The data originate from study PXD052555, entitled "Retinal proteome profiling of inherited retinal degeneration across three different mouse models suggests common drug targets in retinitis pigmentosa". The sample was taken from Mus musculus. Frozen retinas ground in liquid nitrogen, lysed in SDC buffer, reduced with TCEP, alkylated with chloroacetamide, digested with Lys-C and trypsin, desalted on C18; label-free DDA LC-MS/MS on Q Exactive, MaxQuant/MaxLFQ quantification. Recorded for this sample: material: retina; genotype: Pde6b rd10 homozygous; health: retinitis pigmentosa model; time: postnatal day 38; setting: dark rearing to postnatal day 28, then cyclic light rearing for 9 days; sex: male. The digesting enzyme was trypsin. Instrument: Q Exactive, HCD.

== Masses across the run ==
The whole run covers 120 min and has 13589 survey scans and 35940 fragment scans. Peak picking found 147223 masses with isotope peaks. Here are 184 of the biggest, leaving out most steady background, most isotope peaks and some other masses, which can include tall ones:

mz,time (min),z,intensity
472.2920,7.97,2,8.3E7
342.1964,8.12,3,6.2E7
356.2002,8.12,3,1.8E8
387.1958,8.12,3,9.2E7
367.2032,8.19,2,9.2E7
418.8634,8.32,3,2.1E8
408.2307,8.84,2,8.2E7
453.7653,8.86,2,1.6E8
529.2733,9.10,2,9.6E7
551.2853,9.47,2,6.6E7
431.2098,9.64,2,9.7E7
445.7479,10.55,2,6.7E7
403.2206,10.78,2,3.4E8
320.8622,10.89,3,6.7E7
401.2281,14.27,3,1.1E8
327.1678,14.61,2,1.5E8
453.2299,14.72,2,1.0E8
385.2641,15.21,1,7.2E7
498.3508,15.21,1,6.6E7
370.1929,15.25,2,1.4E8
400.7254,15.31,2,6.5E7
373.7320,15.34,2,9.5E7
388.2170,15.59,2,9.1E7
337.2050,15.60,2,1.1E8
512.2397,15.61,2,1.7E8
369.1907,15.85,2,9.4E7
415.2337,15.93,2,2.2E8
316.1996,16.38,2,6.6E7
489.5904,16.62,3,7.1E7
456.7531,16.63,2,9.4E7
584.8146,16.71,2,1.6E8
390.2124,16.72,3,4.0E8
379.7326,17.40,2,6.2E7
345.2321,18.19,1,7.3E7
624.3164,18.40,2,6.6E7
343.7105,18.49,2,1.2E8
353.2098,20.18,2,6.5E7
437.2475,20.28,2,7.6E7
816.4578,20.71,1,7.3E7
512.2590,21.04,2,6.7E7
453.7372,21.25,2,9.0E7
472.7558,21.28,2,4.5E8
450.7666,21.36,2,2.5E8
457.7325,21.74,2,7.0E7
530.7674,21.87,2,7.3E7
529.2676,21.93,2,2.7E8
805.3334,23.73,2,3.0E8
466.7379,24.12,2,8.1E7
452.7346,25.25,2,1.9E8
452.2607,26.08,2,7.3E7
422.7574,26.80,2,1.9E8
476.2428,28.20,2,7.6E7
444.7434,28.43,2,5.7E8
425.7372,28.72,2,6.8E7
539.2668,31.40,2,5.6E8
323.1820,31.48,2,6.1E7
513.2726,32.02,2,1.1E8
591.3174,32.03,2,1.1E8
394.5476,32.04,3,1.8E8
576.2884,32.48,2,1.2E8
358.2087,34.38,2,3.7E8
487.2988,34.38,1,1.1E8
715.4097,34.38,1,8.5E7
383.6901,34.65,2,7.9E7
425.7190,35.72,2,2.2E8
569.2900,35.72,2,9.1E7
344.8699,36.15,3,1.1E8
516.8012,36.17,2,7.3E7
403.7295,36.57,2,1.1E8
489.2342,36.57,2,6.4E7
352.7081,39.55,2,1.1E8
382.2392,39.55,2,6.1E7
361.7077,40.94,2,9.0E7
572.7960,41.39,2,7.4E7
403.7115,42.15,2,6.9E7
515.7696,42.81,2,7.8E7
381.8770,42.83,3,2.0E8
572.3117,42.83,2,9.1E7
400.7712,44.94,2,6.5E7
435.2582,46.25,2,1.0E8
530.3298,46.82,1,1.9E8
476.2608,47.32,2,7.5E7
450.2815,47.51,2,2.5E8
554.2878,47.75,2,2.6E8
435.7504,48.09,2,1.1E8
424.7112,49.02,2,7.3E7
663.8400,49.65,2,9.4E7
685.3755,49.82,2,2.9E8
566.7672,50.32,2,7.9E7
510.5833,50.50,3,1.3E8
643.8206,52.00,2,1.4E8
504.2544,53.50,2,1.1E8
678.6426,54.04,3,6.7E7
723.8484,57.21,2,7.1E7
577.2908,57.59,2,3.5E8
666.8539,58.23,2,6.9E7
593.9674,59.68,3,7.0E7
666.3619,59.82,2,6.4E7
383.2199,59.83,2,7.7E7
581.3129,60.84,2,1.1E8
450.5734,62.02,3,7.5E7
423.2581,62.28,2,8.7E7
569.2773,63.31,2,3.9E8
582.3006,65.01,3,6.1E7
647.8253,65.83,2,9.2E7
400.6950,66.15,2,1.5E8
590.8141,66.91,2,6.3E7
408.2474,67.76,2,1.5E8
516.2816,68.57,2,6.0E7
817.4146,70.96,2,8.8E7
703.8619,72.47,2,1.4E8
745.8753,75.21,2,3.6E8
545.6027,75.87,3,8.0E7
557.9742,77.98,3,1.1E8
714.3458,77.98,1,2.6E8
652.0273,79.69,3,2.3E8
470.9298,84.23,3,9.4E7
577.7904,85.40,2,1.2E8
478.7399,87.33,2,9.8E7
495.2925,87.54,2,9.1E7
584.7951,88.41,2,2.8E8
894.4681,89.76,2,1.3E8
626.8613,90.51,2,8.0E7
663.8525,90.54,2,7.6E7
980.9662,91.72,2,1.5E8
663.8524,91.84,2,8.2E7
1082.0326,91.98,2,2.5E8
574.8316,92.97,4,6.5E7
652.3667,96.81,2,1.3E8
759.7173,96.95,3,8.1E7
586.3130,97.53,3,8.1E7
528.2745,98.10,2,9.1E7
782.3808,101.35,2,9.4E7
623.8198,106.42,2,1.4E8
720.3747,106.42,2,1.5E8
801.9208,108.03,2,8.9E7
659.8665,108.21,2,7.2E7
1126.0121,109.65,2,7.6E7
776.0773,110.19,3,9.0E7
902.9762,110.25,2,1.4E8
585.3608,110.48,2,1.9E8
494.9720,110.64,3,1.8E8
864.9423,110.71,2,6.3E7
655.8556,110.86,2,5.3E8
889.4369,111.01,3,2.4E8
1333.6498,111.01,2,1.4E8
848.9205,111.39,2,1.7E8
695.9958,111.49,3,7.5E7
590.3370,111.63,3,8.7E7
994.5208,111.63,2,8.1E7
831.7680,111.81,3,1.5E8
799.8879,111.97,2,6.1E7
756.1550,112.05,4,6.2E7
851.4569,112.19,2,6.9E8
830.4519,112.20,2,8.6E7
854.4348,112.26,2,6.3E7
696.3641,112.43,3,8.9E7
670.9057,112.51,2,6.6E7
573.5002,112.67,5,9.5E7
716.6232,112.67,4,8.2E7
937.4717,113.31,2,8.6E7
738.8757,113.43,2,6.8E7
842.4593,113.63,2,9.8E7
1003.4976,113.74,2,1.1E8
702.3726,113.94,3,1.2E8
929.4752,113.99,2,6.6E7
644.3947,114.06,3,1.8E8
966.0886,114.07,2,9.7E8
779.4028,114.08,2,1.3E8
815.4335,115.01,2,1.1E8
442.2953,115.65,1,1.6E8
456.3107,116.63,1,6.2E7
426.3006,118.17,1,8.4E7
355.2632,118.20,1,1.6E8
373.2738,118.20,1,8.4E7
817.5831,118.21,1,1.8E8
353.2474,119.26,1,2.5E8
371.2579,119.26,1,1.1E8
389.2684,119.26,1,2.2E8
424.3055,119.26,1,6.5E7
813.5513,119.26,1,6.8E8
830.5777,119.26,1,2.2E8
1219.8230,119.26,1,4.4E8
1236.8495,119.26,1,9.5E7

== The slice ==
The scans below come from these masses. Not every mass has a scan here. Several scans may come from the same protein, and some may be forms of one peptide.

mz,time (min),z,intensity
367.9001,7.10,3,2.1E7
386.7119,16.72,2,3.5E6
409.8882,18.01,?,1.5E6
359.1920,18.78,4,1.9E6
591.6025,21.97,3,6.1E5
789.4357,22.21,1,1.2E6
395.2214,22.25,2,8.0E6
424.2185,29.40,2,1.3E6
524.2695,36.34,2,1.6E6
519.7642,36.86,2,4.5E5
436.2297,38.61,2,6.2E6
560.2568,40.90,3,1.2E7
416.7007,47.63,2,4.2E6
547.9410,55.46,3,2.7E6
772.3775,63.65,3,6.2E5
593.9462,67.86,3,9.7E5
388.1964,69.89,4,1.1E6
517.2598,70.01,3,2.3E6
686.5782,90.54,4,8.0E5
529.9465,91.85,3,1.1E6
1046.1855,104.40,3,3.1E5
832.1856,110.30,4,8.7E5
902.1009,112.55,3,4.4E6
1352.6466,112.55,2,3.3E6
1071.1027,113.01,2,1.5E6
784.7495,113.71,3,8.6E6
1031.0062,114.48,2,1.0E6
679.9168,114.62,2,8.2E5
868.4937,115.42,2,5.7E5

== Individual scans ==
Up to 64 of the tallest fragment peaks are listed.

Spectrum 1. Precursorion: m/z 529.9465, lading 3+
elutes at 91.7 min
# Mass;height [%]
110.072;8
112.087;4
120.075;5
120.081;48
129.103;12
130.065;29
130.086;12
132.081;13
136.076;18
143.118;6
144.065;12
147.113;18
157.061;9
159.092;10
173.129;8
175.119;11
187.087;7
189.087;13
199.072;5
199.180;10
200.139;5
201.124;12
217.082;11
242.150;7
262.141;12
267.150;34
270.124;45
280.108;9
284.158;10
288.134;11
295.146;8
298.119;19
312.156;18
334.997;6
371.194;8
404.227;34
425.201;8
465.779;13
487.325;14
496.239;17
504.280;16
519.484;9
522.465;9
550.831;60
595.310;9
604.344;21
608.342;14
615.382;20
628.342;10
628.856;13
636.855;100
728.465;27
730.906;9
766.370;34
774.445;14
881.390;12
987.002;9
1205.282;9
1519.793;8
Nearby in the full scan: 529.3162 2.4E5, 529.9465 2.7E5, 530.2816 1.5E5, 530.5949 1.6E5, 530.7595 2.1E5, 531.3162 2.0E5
Peak identities:
636.855,y13²⁺
550.831,y11²⁺
404.227,y4
604.344,y6
298.119,b2-H2O
608.342,y12²⁺
774.445,y8
465.779,y9²⁺
175.119,y1
288.134,a2
628.342,y13-NH3²⁺
159.092,imm. W
112.087,imm. R-NH3
Candidate: EWGDGIRGLSLSAAR (confidence 99%)
Source protein: Solute carrier family 12 member 5 (Slc12a5, Q91V14) (or a close relative)

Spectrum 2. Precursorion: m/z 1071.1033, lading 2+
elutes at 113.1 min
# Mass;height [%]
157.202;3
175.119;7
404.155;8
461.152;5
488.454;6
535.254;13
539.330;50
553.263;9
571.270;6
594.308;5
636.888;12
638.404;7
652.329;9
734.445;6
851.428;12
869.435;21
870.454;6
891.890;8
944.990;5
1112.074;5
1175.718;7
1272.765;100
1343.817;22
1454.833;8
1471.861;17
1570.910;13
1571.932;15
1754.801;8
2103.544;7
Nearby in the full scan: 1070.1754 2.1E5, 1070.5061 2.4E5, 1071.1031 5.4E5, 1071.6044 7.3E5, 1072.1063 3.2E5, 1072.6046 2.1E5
Peak identities:
1272.765,y12
539.330,y5
1343.817,y13
869.435,b9
1471.861,y14
1570.910,y15
636.888,y12²⁺
851.428,b9-H2O
652.329,b7-H2O
553.263,b6-H2O
1454.833,y14-NH3
638.404,y6
175.119,y1
1175.718,y11
571.270,b6
Candidate: EGPSSIVQAPPVLEVVPPLGR (confidence 90%)
Source protein: Cdc42 effector protein 4 (Cdc42ep4, Q9JM96)

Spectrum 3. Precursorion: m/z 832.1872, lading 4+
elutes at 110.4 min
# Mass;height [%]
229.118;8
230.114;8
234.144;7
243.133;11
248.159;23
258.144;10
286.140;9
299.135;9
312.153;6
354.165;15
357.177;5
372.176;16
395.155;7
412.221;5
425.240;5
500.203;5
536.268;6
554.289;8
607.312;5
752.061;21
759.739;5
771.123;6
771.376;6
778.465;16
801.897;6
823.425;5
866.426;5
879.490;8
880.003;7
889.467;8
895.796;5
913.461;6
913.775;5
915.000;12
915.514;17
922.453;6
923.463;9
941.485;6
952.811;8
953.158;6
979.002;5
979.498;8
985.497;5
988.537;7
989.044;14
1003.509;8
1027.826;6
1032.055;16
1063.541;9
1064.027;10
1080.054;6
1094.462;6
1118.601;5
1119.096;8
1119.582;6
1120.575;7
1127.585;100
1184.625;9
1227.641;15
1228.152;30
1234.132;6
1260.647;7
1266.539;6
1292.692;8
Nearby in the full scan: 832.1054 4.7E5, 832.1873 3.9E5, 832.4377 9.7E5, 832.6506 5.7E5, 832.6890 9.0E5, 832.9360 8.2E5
Peak identities:
1127.585,y20²⁺
1228.152,y22²⁺ M+1
752.061,y20³⁺
372.176,b3
1227.641,y22²⁺
354.165,b3-H2O
243.133,b2
979.498,y17²⁺ M+1
1003.509,y9
913.461,y16-H2O²⁺
922.453,y16²⁺
985.497,y9-H2O
979.002,y17²⁺
Candidate: EIEVTATQSIPSLLLEETPRDGVSRQEEAK (confidence 60%)
Source protein: Microtubule-associated protein (Map4, E9PZ43), if the peptide is right

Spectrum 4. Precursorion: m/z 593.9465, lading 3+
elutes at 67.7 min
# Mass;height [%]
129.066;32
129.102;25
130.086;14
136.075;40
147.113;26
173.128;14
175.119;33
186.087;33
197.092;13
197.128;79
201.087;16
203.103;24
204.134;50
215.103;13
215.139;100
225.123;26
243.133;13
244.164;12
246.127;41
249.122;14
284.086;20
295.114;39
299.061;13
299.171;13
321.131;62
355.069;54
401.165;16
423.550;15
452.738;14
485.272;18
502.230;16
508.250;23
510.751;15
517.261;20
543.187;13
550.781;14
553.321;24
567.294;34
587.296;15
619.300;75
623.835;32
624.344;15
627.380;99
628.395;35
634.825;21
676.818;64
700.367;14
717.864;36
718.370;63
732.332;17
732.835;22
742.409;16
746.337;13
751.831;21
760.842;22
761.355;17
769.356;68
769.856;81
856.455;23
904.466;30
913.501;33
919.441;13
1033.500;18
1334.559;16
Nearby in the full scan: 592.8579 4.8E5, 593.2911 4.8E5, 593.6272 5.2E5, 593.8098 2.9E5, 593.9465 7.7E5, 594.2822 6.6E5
Peak identities:
215.139,a2
769.856,y13²⁺ M+1
619.300,y10²⁺
769.356,y13²⁺
676.818,y11²⁺
718.370,y6
204.134,y2
904.466,y7
225.123,b2-H2O
147.113,y1
129.102,y1-H2O
508.250,y8-H2O²⁺
732.835,y12-NH3²⁺ M+1
760.842,y13-NH3²⁺
517.261,y8²⁺
1033.500,y8
732.332,y12-NH3²⁺
130.086,y1-NH3
700.367,y6-H2O
452.738,y7²⁺
299.171,IGQ internal
243.133,b2
Candidate: EIGQDGFEWQRTEGK (confidence 99%)
Source protein: Microtubule-associated protein (Map4, E9PZ43)

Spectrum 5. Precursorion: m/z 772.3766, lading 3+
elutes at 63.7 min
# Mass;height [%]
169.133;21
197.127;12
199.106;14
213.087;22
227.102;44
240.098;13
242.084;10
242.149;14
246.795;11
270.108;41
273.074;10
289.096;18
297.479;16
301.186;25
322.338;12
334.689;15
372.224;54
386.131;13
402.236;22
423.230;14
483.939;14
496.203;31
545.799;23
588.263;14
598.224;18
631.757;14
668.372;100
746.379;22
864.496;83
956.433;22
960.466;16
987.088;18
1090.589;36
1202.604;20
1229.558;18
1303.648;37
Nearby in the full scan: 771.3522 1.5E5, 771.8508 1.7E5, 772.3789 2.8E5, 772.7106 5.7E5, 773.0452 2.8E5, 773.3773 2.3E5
Peak identities:
668.372,y6
864.496,y8
372.224,y3
270.108,GPD internal
1090.589,y10
545.799,y10²⁺
956.433,b9
334.689,y6²⁺
240.098,b2-H2O
Candidate: EQGGNEELVGPDPEPVPAQPQK (confidence 60%)
Source protein: Zinc finger protein 512 (Znf512, Q69Z99), if the peptide is right

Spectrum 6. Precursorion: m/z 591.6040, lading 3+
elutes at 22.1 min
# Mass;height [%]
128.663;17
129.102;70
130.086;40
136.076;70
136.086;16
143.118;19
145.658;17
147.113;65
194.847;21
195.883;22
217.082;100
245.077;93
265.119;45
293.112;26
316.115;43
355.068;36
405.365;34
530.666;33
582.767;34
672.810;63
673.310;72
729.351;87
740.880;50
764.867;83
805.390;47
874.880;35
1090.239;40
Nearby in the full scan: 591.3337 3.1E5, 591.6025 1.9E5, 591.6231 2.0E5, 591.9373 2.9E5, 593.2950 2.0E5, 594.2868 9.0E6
Peak identities:
217.082,a2
245.077,b2
729.351,y7
764.867,y14²⁺
673.310,y12²⁺ M+1
129.102,y1-H2O
147.113,y1
672.810,y12²⁺
316.115,b3
130.086,y1-NH3
Candidate: DEALDEENKPGGQQDK (confidence 90%)
Source protein: Microtubule-associated protein 1A (Map1a, Q9QYR6)

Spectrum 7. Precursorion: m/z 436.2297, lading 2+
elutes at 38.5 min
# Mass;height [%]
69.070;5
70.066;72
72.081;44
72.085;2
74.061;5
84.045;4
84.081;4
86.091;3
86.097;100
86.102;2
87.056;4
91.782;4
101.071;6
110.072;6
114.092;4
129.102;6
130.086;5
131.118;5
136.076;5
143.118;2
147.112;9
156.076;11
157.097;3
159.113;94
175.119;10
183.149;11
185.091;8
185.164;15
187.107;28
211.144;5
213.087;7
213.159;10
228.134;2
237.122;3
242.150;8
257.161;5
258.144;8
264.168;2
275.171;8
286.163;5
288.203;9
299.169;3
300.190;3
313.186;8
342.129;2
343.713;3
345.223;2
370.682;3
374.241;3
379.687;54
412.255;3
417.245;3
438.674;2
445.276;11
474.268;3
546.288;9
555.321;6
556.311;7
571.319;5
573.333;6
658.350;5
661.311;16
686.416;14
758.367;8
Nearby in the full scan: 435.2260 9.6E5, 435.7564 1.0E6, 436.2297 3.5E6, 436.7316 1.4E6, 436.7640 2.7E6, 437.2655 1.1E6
Peak identities:
86.097,imm. L/I
70.066,imm. P
379.687,y6²⁺
661.311,y5
183.149,a2
175.119,y1
288.203,y2
546.288,y4
758.367,y6
185.091,PD-CO internal
213.087,PD internal
211.144,b2
84.045,imm. E-H2O
417.245,y3
370.682,y6-H2O²⁺
342.129,PDE internal
Candidate: IPDEELR (confidence 99%)
Source protein: Endophilin-A1 (Sh3gl2, Q62420) (or a close relative)
Probable co-eluting peptide: SVLQAVQK, 2+, precursor 436.76. Ions: y1 147.112, b2 187.107, y2 275.171, b3 300.190, y3 374.241, y4 445.276, y5 573.333, y6 686.416

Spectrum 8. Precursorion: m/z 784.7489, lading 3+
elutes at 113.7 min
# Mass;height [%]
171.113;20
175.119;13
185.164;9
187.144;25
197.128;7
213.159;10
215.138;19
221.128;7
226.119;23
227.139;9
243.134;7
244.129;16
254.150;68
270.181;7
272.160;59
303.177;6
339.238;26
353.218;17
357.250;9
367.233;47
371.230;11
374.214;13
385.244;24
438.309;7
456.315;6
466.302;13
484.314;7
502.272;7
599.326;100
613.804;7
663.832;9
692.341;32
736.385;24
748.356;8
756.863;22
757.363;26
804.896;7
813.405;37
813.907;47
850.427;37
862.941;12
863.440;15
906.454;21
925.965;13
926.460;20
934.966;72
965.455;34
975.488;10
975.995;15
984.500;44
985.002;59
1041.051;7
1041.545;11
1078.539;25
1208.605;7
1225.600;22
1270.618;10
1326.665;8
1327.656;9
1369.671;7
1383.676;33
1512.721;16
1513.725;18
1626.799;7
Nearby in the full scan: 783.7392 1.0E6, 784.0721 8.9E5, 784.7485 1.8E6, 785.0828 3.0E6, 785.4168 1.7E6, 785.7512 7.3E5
Peak identities:
599.326,y5
934.966,y17²⁺
254.150,b3-H2O
985.002,y18²⁺ M+1
272.160,b3
367.233,b4-H2O
813.907,y14²⁺ M+1
984.500,y18²⁺
850.427,y7
813.405,y14²⁺
965.455,y8
1383.676,y12
692.341,y12²⁺
757.363,y13²⁺ M+1
1078.539,y9
187.144,LT-CO internal
385.244,b4
736.385,y6
226.119,PQ internal
1225.600,y10
756.863,y13²⁺
906.454,y16²⁺
171.113,b2
926.460,y17-NH3²⁺
215.138,LT internal
1513.725,y13 M+1
1512.721,y13
244.129,VGS internal
975.995,y18-NH3²⁺
863.440,y15²⁺ M+1
175.119,y1
466.302,b5-H2O
925.965,y17-H2O²⁺
374.214,y3
862.941,y15²⁺
1041.545,y19²⁺ M+1
371.230,TIVG internal
213.159,IV internal
975.488,y18-H2O²⁺
185.164,IV-CO internal
357.250,a4
663.832,y11²⁺
1327.656,y11 M+1
748.356,y13-NH3²⁺
1326.665,y11
484.314,b5
804.896,y14-NH3²⁺
1041.051,y19²⁺
502.272,y4
197.128,LT-H2O internal
270.181,IVG internal
243.134,LE internal
303.177,y2
456.315,a5
Candidate: GLTIVGSVLEGTFLDNHPQAQR (confidence 99%)
Source protein: Solute carrier family 12 member 5 (Slc12a5, Q91V14)

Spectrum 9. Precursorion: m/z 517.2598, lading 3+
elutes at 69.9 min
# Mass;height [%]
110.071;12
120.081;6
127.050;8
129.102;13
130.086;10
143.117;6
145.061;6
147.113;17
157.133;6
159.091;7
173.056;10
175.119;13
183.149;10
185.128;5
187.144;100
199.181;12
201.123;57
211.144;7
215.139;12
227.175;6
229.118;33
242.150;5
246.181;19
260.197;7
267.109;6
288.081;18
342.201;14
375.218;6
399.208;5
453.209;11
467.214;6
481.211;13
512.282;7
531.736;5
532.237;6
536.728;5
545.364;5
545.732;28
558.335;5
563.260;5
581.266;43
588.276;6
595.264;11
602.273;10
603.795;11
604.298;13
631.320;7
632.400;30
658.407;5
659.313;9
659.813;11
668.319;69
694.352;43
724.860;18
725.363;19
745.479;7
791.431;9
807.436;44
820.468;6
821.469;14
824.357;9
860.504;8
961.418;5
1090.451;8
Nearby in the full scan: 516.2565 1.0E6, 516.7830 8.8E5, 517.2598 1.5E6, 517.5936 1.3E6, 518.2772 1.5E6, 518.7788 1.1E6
Peak identities:
187.144,a2
668.319,y10²⁺
246.181,y2
725.363,y11²⁺ M+1
724.860,y11²⁺
147.113,y1
129.102,y1-H2O
604.298,y9²⁺ M+1
215.139,b2
110.071,imm. H
659.813,y10-H2O²⁺ M+1
603.795,y9²⁺
130.086,y1-NH3
659.313,y10-H2O²⁺
512.282,y4
588.276,b9²⁺
120.081,imm. F
Candidate: TLEDRFFEHEVK (confidence 99%)
Source protein: V-type proton ATPase subunit d 1 (Atp6v0d1, P51863)
Probable co-eluting peptide: GDDLSTAILK, 2+, precursor 516.78. Ions: b2 173.056, y2 260.197, b3 288.081, y5 545.364, y6 632.400, y7 745.479, y8 860.504

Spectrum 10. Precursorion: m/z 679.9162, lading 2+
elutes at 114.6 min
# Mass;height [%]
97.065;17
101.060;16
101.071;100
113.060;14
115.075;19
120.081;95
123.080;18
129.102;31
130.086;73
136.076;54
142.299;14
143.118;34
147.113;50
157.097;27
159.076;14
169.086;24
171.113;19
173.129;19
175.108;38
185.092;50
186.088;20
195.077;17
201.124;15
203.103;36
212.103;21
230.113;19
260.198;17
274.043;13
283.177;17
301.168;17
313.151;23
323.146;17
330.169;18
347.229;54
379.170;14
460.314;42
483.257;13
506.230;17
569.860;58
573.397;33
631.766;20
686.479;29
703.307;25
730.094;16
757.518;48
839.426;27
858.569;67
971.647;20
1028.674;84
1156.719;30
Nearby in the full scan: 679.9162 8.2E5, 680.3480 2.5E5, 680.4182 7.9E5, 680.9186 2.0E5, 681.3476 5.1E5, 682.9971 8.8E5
Peak identities:
101.071,imm. Q
1028.674,y10
130.086,y1-NH3
858.569,y8
569.860,y11-H2O²⁺
347.229,y3
147.113,y1
185.092,b2-H2O
757.518,y7
460.314,y4
175.108,a2
203.103,b2
143.118,GL-CO internal
573.397,y5
129.102,y1-H2O
1156.719,y11
686.479,y6
313.151,b3-H2O
212.103,TQ-H2O internal
971.647,y9
186.088,QG internal
171.113,GL internal
230.113,TQ internal
173.129,LS-CO internal
260.198,y2
201.124,LS internal
483.257,b5-H2O
Candidate: TTQGLTALLLSLK (confidence 99%)
Source protein: Vacuolar protein sorting-associated protein 45 (Vps45, P97390)

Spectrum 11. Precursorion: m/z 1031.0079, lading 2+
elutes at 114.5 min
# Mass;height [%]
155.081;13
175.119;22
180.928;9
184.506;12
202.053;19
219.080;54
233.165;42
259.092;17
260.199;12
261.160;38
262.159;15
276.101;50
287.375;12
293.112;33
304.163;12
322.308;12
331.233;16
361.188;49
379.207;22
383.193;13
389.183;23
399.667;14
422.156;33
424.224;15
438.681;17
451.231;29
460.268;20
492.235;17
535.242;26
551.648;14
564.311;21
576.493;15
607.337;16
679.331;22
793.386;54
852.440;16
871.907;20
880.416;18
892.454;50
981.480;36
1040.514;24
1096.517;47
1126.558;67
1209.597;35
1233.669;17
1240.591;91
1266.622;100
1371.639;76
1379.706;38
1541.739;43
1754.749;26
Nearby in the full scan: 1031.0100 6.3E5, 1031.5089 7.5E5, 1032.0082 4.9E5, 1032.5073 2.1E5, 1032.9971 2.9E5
Peak identities:
1266.622,y12
1096.517,y10
233.165,a2
261.160,b2
1379.706,y13
981.480,y9
1209.597,y11
422.156,YEE internal
535.242,LYEE internal
331.233,y3
607.337,y5
424.224,b3
260.199,y2
Candidate: FLYEELGLDSTDAFEALK (confidence 99%)
Source protein: Prolyl endopeptidase-like (Prepl, Q8C167)

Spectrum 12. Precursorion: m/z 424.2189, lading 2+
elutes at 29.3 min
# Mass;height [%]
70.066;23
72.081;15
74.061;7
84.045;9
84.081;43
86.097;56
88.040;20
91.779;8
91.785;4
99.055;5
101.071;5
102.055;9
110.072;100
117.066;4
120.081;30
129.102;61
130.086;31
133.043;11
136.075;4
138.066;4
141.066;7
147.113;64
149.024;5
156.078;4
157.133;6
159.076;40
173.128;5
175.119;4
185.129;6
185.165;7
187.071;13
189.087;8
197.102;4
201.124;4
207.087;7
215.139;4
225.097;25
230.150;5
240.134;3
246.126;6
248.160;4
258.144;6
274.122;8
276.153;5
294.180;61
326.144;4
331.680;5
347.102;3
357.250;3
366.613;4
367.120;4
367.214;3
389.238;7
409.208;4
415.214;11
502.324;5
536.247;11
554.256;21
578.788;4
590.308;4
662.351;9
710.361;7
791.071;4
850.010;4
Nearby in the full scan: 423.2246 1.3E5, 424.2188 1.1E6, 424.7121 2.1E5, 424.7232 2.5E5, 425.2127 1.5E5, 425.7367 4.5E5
Peak identities:
110.072,imm. H
147.113,y1
129.102,y1-H2O
294.180,y2
86.097,imm. L/I
84.081,imm. K-NH3
130.086,y1-NH3
120.081,imm. F
225.097,b2
554.256,b5
88.040,imm. D
536.247,b5-H2O
415.214,prec-H2O²⁺
189.087,ST internal
207.087,b2-H2O
74.061,imm. T
409.208,y3
197.102,a2
215.139,TL internal
326.144,b3
Candidate: HSTLDFK (confidence 99%)
Source protein: Spermine synthase (Sms, P97355)

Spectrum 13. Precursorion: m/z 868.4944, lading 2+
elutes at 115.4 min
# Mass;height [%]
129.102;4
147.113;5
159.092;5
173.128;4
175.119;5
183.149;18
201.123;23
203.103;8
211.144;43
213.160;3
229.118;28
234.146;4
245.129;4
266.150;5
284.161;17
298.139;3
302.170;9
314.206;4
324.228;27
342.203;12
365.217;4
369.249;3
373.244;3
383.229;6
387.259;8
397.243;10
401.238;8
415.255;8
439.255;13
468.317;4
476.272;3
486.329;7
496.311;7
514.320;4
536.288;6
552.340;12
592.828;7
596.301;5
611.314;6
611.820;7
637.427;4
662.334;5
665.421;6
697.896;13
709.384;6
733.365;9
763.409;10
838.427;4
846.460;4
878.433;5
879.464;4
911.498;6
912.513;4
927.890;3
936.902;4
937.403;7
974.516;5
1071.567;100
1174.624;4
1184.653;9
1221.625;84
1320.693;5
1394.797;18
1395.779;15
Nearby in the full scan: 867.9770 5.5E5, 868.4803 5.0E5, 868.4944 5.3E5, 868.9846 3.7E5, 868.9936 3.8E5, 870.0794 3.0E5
Peak identities:
1071.567,y11
211.144,LP internal
229.118,b2
324.228,LLP internal
201.123,a2
1394.797,y14
183.149,LP-CO internal
697.896,y14²⁺
439.255,b4
552.340,b5
342.203,b3
733.365,y7
1184.653,y12
592.828,y12²⁺
536.288,y11²⁺
665.421,b6
662.334,y6
974.516,y10
147.113,y1
234.146,y2
846.460,y8
637.427,a6
129.102,y1-H2O
314.206,a3
476.272,y4
Candidate: DLLPLLPGAIAGEIESK (confidence 99%)
Source protein: Integrin beta-8 (Itgb8, Q0VBD0)

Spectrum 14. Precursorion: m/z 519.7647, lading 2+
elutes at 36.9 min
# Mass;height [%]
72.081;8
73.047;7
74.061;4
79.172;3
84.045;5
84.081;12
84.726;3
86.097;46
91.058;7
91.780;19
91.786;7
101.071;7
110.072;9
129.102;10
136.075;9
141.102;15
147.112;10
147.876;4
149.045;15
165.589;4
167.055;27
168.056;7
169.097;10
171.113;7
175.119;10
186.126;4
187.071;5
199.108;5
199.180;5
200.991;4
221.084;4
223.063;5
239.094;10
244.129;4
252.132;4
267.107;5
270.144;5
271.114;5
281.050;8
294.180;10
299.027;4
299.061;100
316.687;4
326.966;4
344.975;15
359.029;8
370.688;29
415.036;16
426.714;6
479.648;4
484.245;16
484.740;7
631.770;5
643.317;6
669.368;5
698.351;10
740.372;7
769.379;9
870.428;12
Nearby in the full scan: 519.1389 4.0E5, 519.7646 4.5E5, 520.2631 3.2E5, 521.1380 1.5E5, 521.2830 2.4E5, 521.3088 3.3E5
Peak identities:
484.245,y9²⁺
141.102,a2
870.428,y8
169.097,b2
175.119,y1
698.351,y6
769.379,y7
426.714,y8-H2O²⁺
270.144,b3
252.132,b3-H2O
74.061,imm. T
Candidate: APTASSFTTR (confidence 99%)
Source protein: Arf-GAP with SH3 domain, ANK repeat and PH domain-containing protein 2 (Asap2, Q7SIG6)

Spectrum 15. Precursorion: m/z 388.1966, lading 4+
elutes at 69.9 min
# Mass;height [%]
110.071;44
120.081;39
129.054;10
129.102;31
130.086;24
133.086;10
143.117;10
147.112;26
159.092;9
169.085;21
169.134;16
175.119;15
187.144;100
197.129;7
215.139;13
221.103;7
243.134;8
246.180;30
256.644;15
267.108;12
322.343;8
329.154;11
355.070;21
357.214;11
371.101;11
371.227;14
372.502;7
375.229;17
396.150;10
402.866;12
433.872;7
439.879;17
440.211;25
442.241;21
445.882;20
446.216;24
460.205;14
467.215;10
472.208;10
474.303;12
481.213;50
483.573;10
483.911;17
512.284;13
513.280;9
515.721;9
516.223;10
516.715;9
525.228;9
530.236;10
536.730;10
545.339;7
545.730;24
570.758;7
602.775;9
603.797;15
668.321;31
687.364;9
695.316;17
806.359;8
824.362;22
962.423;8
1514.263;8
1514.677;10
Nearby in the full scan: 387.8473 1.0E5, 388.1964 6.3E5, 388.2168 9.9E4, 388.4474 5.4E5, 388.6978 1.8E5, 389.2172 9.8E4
The same neutral mass as scan 9, in a different charge state and at about the same time. The peaks in common include that scan's b2, y1, y2, y4, y9²⁺ and y10²⁺.
Peak identities:
187.144,a2
110.071,imm. H
120.081,imm. F
668.321,y10²⁺
129.102,y1-H2O
246.180,y2
147.112,y1
446.216,b7-H2O²⁺
130.086,y1-NH3
445.882,y10³⁺
375.229,y3
483.911,y11³⁺ M+1
256.644,y4²⁺
603.797,y9²⁺
512.284,y4
215.139,b2
267.108,EH internal
402.866,y9³⁺
357.214,y3-H2O
483.573,y11³⁺
396.150,EHE internal
243.134,LE internal
197.129,b2-H2O
Candidate: TLEDRFFEHEVK (confidence 99%)
Source protein: V-type proton ATPase subunit d 1 (Atp6v0d1, P51863)

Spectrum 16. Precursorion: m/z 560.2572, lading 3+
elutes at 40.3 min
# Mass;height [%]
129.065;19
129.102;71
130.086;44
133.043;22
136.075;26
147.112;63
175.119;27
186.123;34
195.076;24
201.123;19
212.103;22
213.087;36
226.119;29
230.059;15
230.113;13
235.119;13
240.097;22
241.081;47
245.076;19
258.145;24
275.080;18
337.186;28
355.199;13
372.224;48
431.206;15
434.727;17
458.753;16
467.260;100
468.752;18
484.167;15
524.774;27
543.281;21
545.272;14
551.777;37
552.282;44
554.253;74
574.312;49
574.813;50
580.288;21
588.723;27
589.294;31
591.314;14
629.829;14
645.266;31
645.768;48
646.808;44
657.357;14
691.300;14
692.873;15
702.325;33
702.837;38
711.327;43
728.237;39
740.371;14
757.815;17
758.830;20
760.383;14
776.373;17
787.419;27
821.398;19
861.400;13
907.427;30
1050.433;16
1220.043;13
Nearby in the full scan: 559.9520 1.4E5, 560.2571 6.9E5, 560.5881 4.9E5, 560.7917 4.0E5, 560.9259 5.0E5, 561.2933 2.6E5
Peak identities:
467.260,y7²⁺
554.253,prec-H2O³⁺
129.102,y1-H2O
147.112,y1
645.768,b10-H2O²⁺ M+1
372.224,y3
241.081,b2-NH3
646.808,y10²⁺
130.086,y1-NH3
711.327,y11²⁺
728.237,b6-H2O
702.325,y11-H2O²⁺
645.266,b10-H2O²⁺
589.294,y9²⁺
226.119,PQ internal
524.774,y8²⁺
588.723,b9-H2O²⁺
136.075,imm. Y
258.145,y2-NH3
240.097,b2-H2O
580.288,y9-H2O²⁺
245.076,ED internal
757.815,b12-H2O²⁺
484.167,b4-H2O
355.199,y3-NH3
230.113,a2
Candidate: QEEDEDYRELPQK (confidence 99%)
Source protein: Zinc finger protein 512 (Znf512, Q69Z99)

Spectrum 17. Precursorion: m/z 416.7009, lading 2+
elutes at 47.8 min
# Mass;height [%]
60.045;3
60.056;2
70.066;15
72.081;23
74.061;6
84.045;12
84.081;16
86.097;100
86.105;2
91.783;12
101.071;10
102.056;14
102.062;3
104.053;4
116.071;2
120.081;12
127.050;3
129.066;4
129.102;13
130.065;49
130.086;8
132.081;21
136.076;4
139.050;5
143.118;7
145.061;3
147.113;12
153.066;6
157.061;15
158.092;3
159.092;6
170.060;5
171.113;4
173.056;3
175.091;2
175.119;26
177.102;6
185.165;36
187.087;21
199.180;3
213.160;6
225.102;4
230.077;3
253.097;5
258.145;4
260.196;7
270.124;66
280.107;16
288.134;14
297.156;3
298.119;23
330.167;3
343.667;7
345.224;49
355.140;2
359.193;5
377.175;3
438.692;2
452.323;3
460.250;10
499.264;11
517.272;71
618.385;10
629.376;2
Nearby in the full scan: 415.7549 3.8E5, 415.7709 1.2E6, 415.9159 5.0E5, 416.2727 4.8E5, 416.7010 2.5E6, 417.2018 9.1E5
Peak identities:
86.097,imm. L/I
517.272,y5
345.224,y3
175.119,y1
298.119,b2-H2O
288.134,a2
102.056,a1
84.045,imm. E-H2O
499.264,y5-H2O
460.250,y4
143.118,GI-CO internal
343.667,y6-NH3²⁺
159.092,imm. W
171.113,GI internal
158.092,y1-NH3
173.056,GD internal
230.077,GDG internal
145.061,GD-CO internal
355.140,b3-H2O
Candidate: EWGDGIR (confidence 95%)
Source protein: Solute carrier family 12 member 5 (Slc12a5, Q91V14) (or a close relative)

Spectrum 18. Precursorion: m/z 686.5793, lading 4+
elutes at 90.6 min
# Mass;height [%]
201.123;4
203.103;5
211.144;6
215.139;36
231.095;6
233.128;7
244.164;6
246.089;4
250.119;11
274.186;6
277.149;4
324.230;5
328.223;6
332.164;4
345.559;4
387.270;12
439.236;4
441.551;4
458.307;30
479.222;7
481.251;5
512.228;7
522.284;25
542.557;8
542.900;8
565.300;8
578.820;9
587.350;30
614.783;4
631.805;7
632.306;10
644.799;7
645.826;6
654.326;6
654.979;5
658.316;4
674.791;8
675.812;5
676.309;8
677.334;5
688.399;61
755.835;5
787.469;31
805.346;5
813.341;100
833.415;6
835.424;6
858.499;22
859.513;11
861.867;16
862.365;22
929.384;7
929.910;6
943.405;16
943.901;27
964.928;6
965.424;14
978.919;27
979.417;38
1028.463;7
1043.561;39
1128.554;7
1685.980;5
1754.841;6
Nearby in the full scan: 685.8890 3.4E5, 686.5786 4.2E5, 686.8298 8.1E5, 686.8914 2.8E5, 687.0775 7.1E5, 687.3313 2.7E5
Peak identities:
813.341,b13²⁺
688.399,y6
979.417,b16²⁺ M+1
787.469,y7
458.307,y4
587.350,y5
943.901,b15²⁺ M+1
978.919,b16²⁺
862.365,b14²⁺ M+1
858.499,y8
943.405,b15²⁺
861.867,b14²⁺
387.270,y3
250.119,a2
542.557,b13³⁺
676.309,b11²⁺ M+1
1028.463,b17²⁺
274.186,y2
231.095,TE internal
675.812,b11²⁺
755.835,b12²⁺
203.103,TE-CO internal
201.123,VT internal
Candidate: [Carbamidomethyl]-GYFEDRRPSANC[Carbamidomethyl]DPYAVTEAIVR (confidence 35%) or GYFED[Carbamidomethyl]RRPSANC[Carbamidomethyl]DPYAVTEAIVR (confidence 10%) or GYFE[Carbamidomethyl]DRRPSANC[Carbamidomethyl]DPYAVTEAIVR (confidence 5%)
These differ only in where the modification sits.
Source protein: Glutamine synthetase (Glul, P15105), if the peptide is right

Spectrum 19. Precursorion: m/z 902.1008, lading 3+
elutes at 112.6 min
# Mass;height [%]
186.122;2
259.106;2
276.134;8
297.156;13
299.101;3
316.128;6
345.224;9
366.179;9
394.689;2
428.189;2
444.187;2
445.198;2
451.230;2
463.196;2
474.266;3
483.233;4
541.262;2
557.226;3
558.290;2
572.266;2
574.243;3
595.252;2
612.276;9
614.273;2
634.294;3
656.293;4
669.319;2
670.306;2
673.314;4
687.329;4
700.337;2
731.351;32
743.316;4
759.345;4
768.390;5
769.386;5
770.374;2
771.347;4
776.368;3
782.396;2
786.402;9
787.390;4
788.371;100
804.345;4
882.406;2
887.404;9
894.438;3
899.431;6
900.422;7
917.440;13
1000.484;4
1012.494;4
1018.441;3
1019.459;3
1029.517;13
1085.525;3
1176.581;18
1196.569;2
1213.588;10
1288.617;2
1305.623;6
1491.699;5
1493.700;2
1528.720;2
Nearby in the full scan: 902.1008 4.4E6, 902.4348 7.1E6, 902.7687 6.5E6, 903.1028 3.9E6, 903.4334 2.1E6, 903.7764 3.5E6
Peak identities:
788.371,y7
731.351,y6
1176.581,y10
297.156,PAQ internal
1029.517,y9
917.440,b9
1213.588,b12
366.179,y6²⁺
786.402,b8
612.276,PAQWE internal
345.224,y3
276.134,FQ internal
900.422,b9-NH3
1305.623,y11
316.128,WE internal
899.431,b9-H2O
1491.699,y12
768.390,b8-H2O
1012.494,y9-NH3
1000.484,y17-H2O²⁺
483.233,PAQW internal
759.345,PAQWEF internal
687.329,b7
771.347,y7-NH3
474.266,y4
634.294,y5
1085.525,b11
894.438,y15²⁺
1196.569,b12-NH3
1528.720,b14
541.262,b6-NH3
451.230,y8²⁺
558.290,b6
669.319,b7-H2O
394.689,y7²⁺
670.306,b7-NH3
444.187,QWE internal
463.196,WEF internal
Candidate: ITGTNAEVMPAQWEFQIGPC[Carbamidomethyl]EGIR (confidence 99%)
Source protein: Glutamine synthetase (Glul, P15105)

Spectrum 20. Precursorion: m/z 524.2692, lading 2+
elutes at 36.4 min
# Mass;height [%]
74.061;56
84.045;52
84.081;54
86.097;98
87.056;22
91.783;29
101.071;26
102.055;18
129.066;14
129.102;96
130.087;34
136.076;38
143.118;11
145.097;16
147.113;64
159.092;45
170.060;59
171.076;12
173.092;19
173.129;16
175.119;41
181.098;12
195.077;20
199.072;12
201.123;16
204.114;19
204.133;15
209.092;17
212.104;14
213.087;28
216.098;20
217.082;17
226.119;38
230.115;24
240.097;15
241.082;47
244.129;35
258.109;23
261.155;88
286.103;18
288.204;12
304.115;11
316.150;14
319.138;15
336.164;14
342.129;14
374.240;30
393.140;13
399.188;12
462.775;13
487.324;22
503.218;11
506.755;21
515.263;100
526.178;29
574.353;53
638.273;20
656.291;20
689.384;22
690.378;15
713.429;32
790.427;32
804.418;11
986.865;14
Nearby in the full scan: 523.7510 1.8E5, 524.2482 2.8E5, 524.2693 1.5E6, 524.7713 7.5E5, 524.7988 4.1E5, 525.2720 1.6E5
Peak identities:
515.263,prec-H2O²⁺
86.097,imm. L/I
129.102,y1-H2O
261.155,y2
147.113,y1
74.061,imm. T
84.081,imm. K-NH3
574.353,y5
84.045,imm. E-H2O
241.082,b2-NH3
244.129,y2-NH3
130.087,y1-NH3
790.427,y7
374.240,y3
101.071,a1
230.115,a2
258.109,b2
87.056,imm. N
689.384,y6
487.324,y4
656.291,b6-H2O
286.103,TDS-H2O internal
102.055,imm. E
217.082,TD internal
201.123,SL internal
173.129,SL-CO internal
240.097,b2-H2O
316.150,DSL internal
342.129,b3-NH3
199.072,TD-H2O internal
304.115,TDS internal
Candidate: QETDSLLNK (confidence 99%)
Source protein: Spermine synthase (Sms, P97355)

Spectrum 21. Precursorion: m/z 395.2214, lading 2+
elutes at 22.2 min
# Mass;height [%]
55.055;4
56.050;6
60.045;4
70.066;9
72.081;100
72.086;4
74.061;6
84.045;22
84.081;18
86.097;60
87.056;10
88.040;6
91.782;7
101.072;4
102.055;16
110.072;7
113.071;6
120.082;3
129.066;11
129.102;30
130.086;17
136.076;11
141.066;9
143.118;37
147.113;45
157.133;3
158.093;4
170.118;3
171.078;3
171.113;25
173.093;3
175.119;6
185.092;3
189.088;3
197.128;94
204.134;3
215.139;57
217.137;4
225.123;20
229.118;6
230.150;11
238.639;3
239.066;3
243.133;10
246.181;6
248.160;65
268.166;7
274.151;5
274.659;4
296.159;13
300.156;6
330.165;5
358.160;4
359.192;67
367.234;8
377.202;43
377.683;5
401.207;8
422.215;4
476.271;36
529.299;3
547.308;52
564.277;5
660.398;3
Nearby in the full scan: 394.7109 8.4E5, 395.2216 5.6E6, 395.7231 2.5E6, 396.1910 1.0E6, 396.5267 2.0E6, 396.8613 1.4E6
Peak identities:
72.081,imm. V
359.192,y3-H2O
248.160,y2
86.097,imm. L/I
215.139,a2
547.308,y5
147.113,y1
377.202,y3
143.118,AV-CO internal
476.271,y4
129.102,y1-H2O
171.113,AV internal
84.045,imm. E-H2O
225.123,b2-H2O
84.081,imm. K-NH3
130.086,y1-NH3
102.055,a1
296.159,b3-H2O
230.150,y2-H2O
243.133,b2
300.156,AVE internal
74.061,imm. T
229.118,VE internal
330.165,VET internal
529.299,y5-H2O
238.639,y4²⁺
660.398,y6
Candidate: ELAVETK (confidence 99%)
Source protein: Vesicle-fusing ATPase (Nsf, P46460)

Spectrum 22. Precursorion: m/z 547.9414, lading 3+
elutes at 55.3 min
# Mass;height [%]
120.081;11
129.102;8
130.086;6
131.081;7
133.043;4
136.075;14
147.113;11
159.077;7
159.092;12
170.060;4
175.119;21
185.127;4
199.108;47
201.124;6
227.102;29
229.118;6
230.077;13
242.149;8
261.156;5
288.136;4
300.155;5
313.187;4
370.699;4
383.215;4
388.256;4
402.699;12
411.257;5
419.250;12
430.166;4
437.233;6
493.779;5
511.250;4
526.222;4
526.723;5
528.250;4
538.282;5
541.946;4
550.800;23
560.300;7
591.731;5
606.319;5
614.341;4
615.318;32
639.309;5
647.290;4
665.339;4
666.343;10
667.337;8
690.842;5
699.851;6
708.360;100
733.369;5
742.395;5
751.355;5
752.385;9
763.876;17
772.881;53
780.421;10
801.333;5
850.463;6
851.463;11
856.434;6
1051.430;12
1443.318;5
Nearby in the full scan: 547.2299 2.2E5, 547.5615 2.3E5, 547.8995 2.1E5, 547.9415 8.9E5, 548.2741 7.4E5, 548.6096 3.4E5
Peak identities:
708.360,y11²⁺
772.881,y12²⁺
199.108,a2
615.318,y10²⁺
227.102,b2
550.800,y9²⁺
175.119,y1
763.876,y12-H2O²⁺
159.092,imm. W
699.851,y11-NH3²⁺
437.233,y7²⁺
856.434,y7-NH3
493.779,y8²⁺
742.395,y6-NH3
606.319,y10-H2O²⁺
614.341,y5-NH3
Candidate: PEWENLNQSNVRR (confidence 99%)
Source protein: Solute carrier family 12 member 5 (Slc12a5, Q91V14)

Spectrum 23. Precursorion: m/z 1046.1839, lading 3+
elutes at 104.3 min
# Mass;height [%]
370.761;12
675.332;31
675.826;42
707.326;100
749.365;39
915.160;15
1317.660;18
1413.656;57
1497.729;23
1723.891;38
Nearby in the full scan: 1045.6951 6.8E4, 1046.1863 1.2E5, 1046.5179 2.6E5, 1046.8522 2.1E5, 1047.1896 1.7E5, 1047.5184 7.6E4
Peak identities:
707.326,y13²⁺
1413.656,y13
749.365,b13²⁺
1723.891,b15
675.332,y13-CH4SO²⁺
1497.729,b13
1317.660,y24²⁺
Candidate: YPELPAREELPSDLLPPTSSPM[Oxidation]PSPM[Oxidation]PR (confidence 60%)
Source protein: Microtubule-associated protein (Map4, E9PZ43), if the peptide is right

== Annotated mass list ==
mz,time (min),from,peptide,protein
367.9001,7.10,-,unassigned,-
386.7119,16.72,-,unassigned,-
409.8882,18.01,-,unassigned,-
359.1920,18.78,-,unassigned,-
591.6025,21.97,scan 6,DEALDEENKPGGQQDK,Map1a
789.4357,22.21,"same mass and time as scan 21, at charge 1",ELAVETK,Nsf
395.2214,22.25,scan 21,ELAVETK,Nsf
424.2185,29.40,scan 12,HSTLDFK,Sms
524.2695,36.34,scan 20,QETDSLLNK,Sms
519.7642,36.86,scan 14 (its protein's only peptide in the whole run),APTASSFTTR,Asap2 (rests on one peptide)
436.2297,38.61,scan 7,IPDEELR,Sh3gl2 (or a close relative)
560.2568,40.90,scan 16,QEEDEDYRELPQK,Znf512
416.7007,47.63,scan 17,EWGDGIR,Slc12a5 (or a close relative)
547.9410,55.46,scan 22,PEWENLNQSNVRR,Slc12a5
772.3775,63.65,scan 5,EQGGNEELVGPDPEPVPAQPQK (uncertain),"Znf512, if the peptide is right"
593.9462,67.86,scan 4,EIGQDGFEWQRTEGK,Map4
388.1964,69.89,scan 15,TLEDRFFEHEVK,Atp6v0d1
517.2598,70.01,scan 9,TLEDRFFEHEVK,Atp6v0d1
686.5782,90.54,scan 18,[Carbamidomethyl]-GYFEDRRPSANC[Carbamidomethyl]DPYAVTEAIVR (only a guess),"Glul, if the peptide is right"
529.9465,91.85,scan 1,EWGDGIRGLSLSAAR,Slc12a5 (or a close relative)
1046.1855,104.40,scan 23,YPELPAREELPSDLLPPTSSPM[Oxidation]PSPM[Oxidation]PR (uncertain),"Map4, if the peptide is right"
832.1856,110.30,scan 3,EIEVTATQSIPSLLLEETPRDGVSRQEEAK (uncertain),"Map4, if the peptide is right"
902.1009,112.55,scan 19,ITGTNAEVMPAQWEFQIGPC[Carbamidomethyl]EGIR,Glul
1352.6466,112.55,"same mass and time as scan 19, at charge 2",ITGTNAEVMPAQWEFQIGPC[Carbamidomethyl]EGIR,Glul
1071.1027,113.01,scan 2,EGPSSIVQAPPVLEVVPPLGR,Cdc42ep4
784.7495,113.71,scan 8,GLTIVGSVLEGTFLDNHPQAQR,Slc12a5
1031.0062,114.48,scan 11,FLYEELGLDSTDAFEALK,Prepl
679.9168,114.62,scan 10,TTQGLTALLLSLK,Vps45
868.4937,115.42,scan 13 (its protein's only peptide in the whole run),DLLPLLPGAIAGEIESK,Itgb8 (rests on one peptide)

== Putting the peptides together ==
- Scans 1, 8, 17 and 22: 4 peptides of Solute carrier family 12 member 5 (Slc12a5, Q91V14). These scans cover residues 663-677, 726-747 and 1059-1071 of its 1138 residues. 2 of the peptides could also come from a close relative.
- Scans 12 and 20: 2 peptides of Spermine synthase (Sms, P97355). These scans cover residues 6-12 and 84-92 of its 366 residues.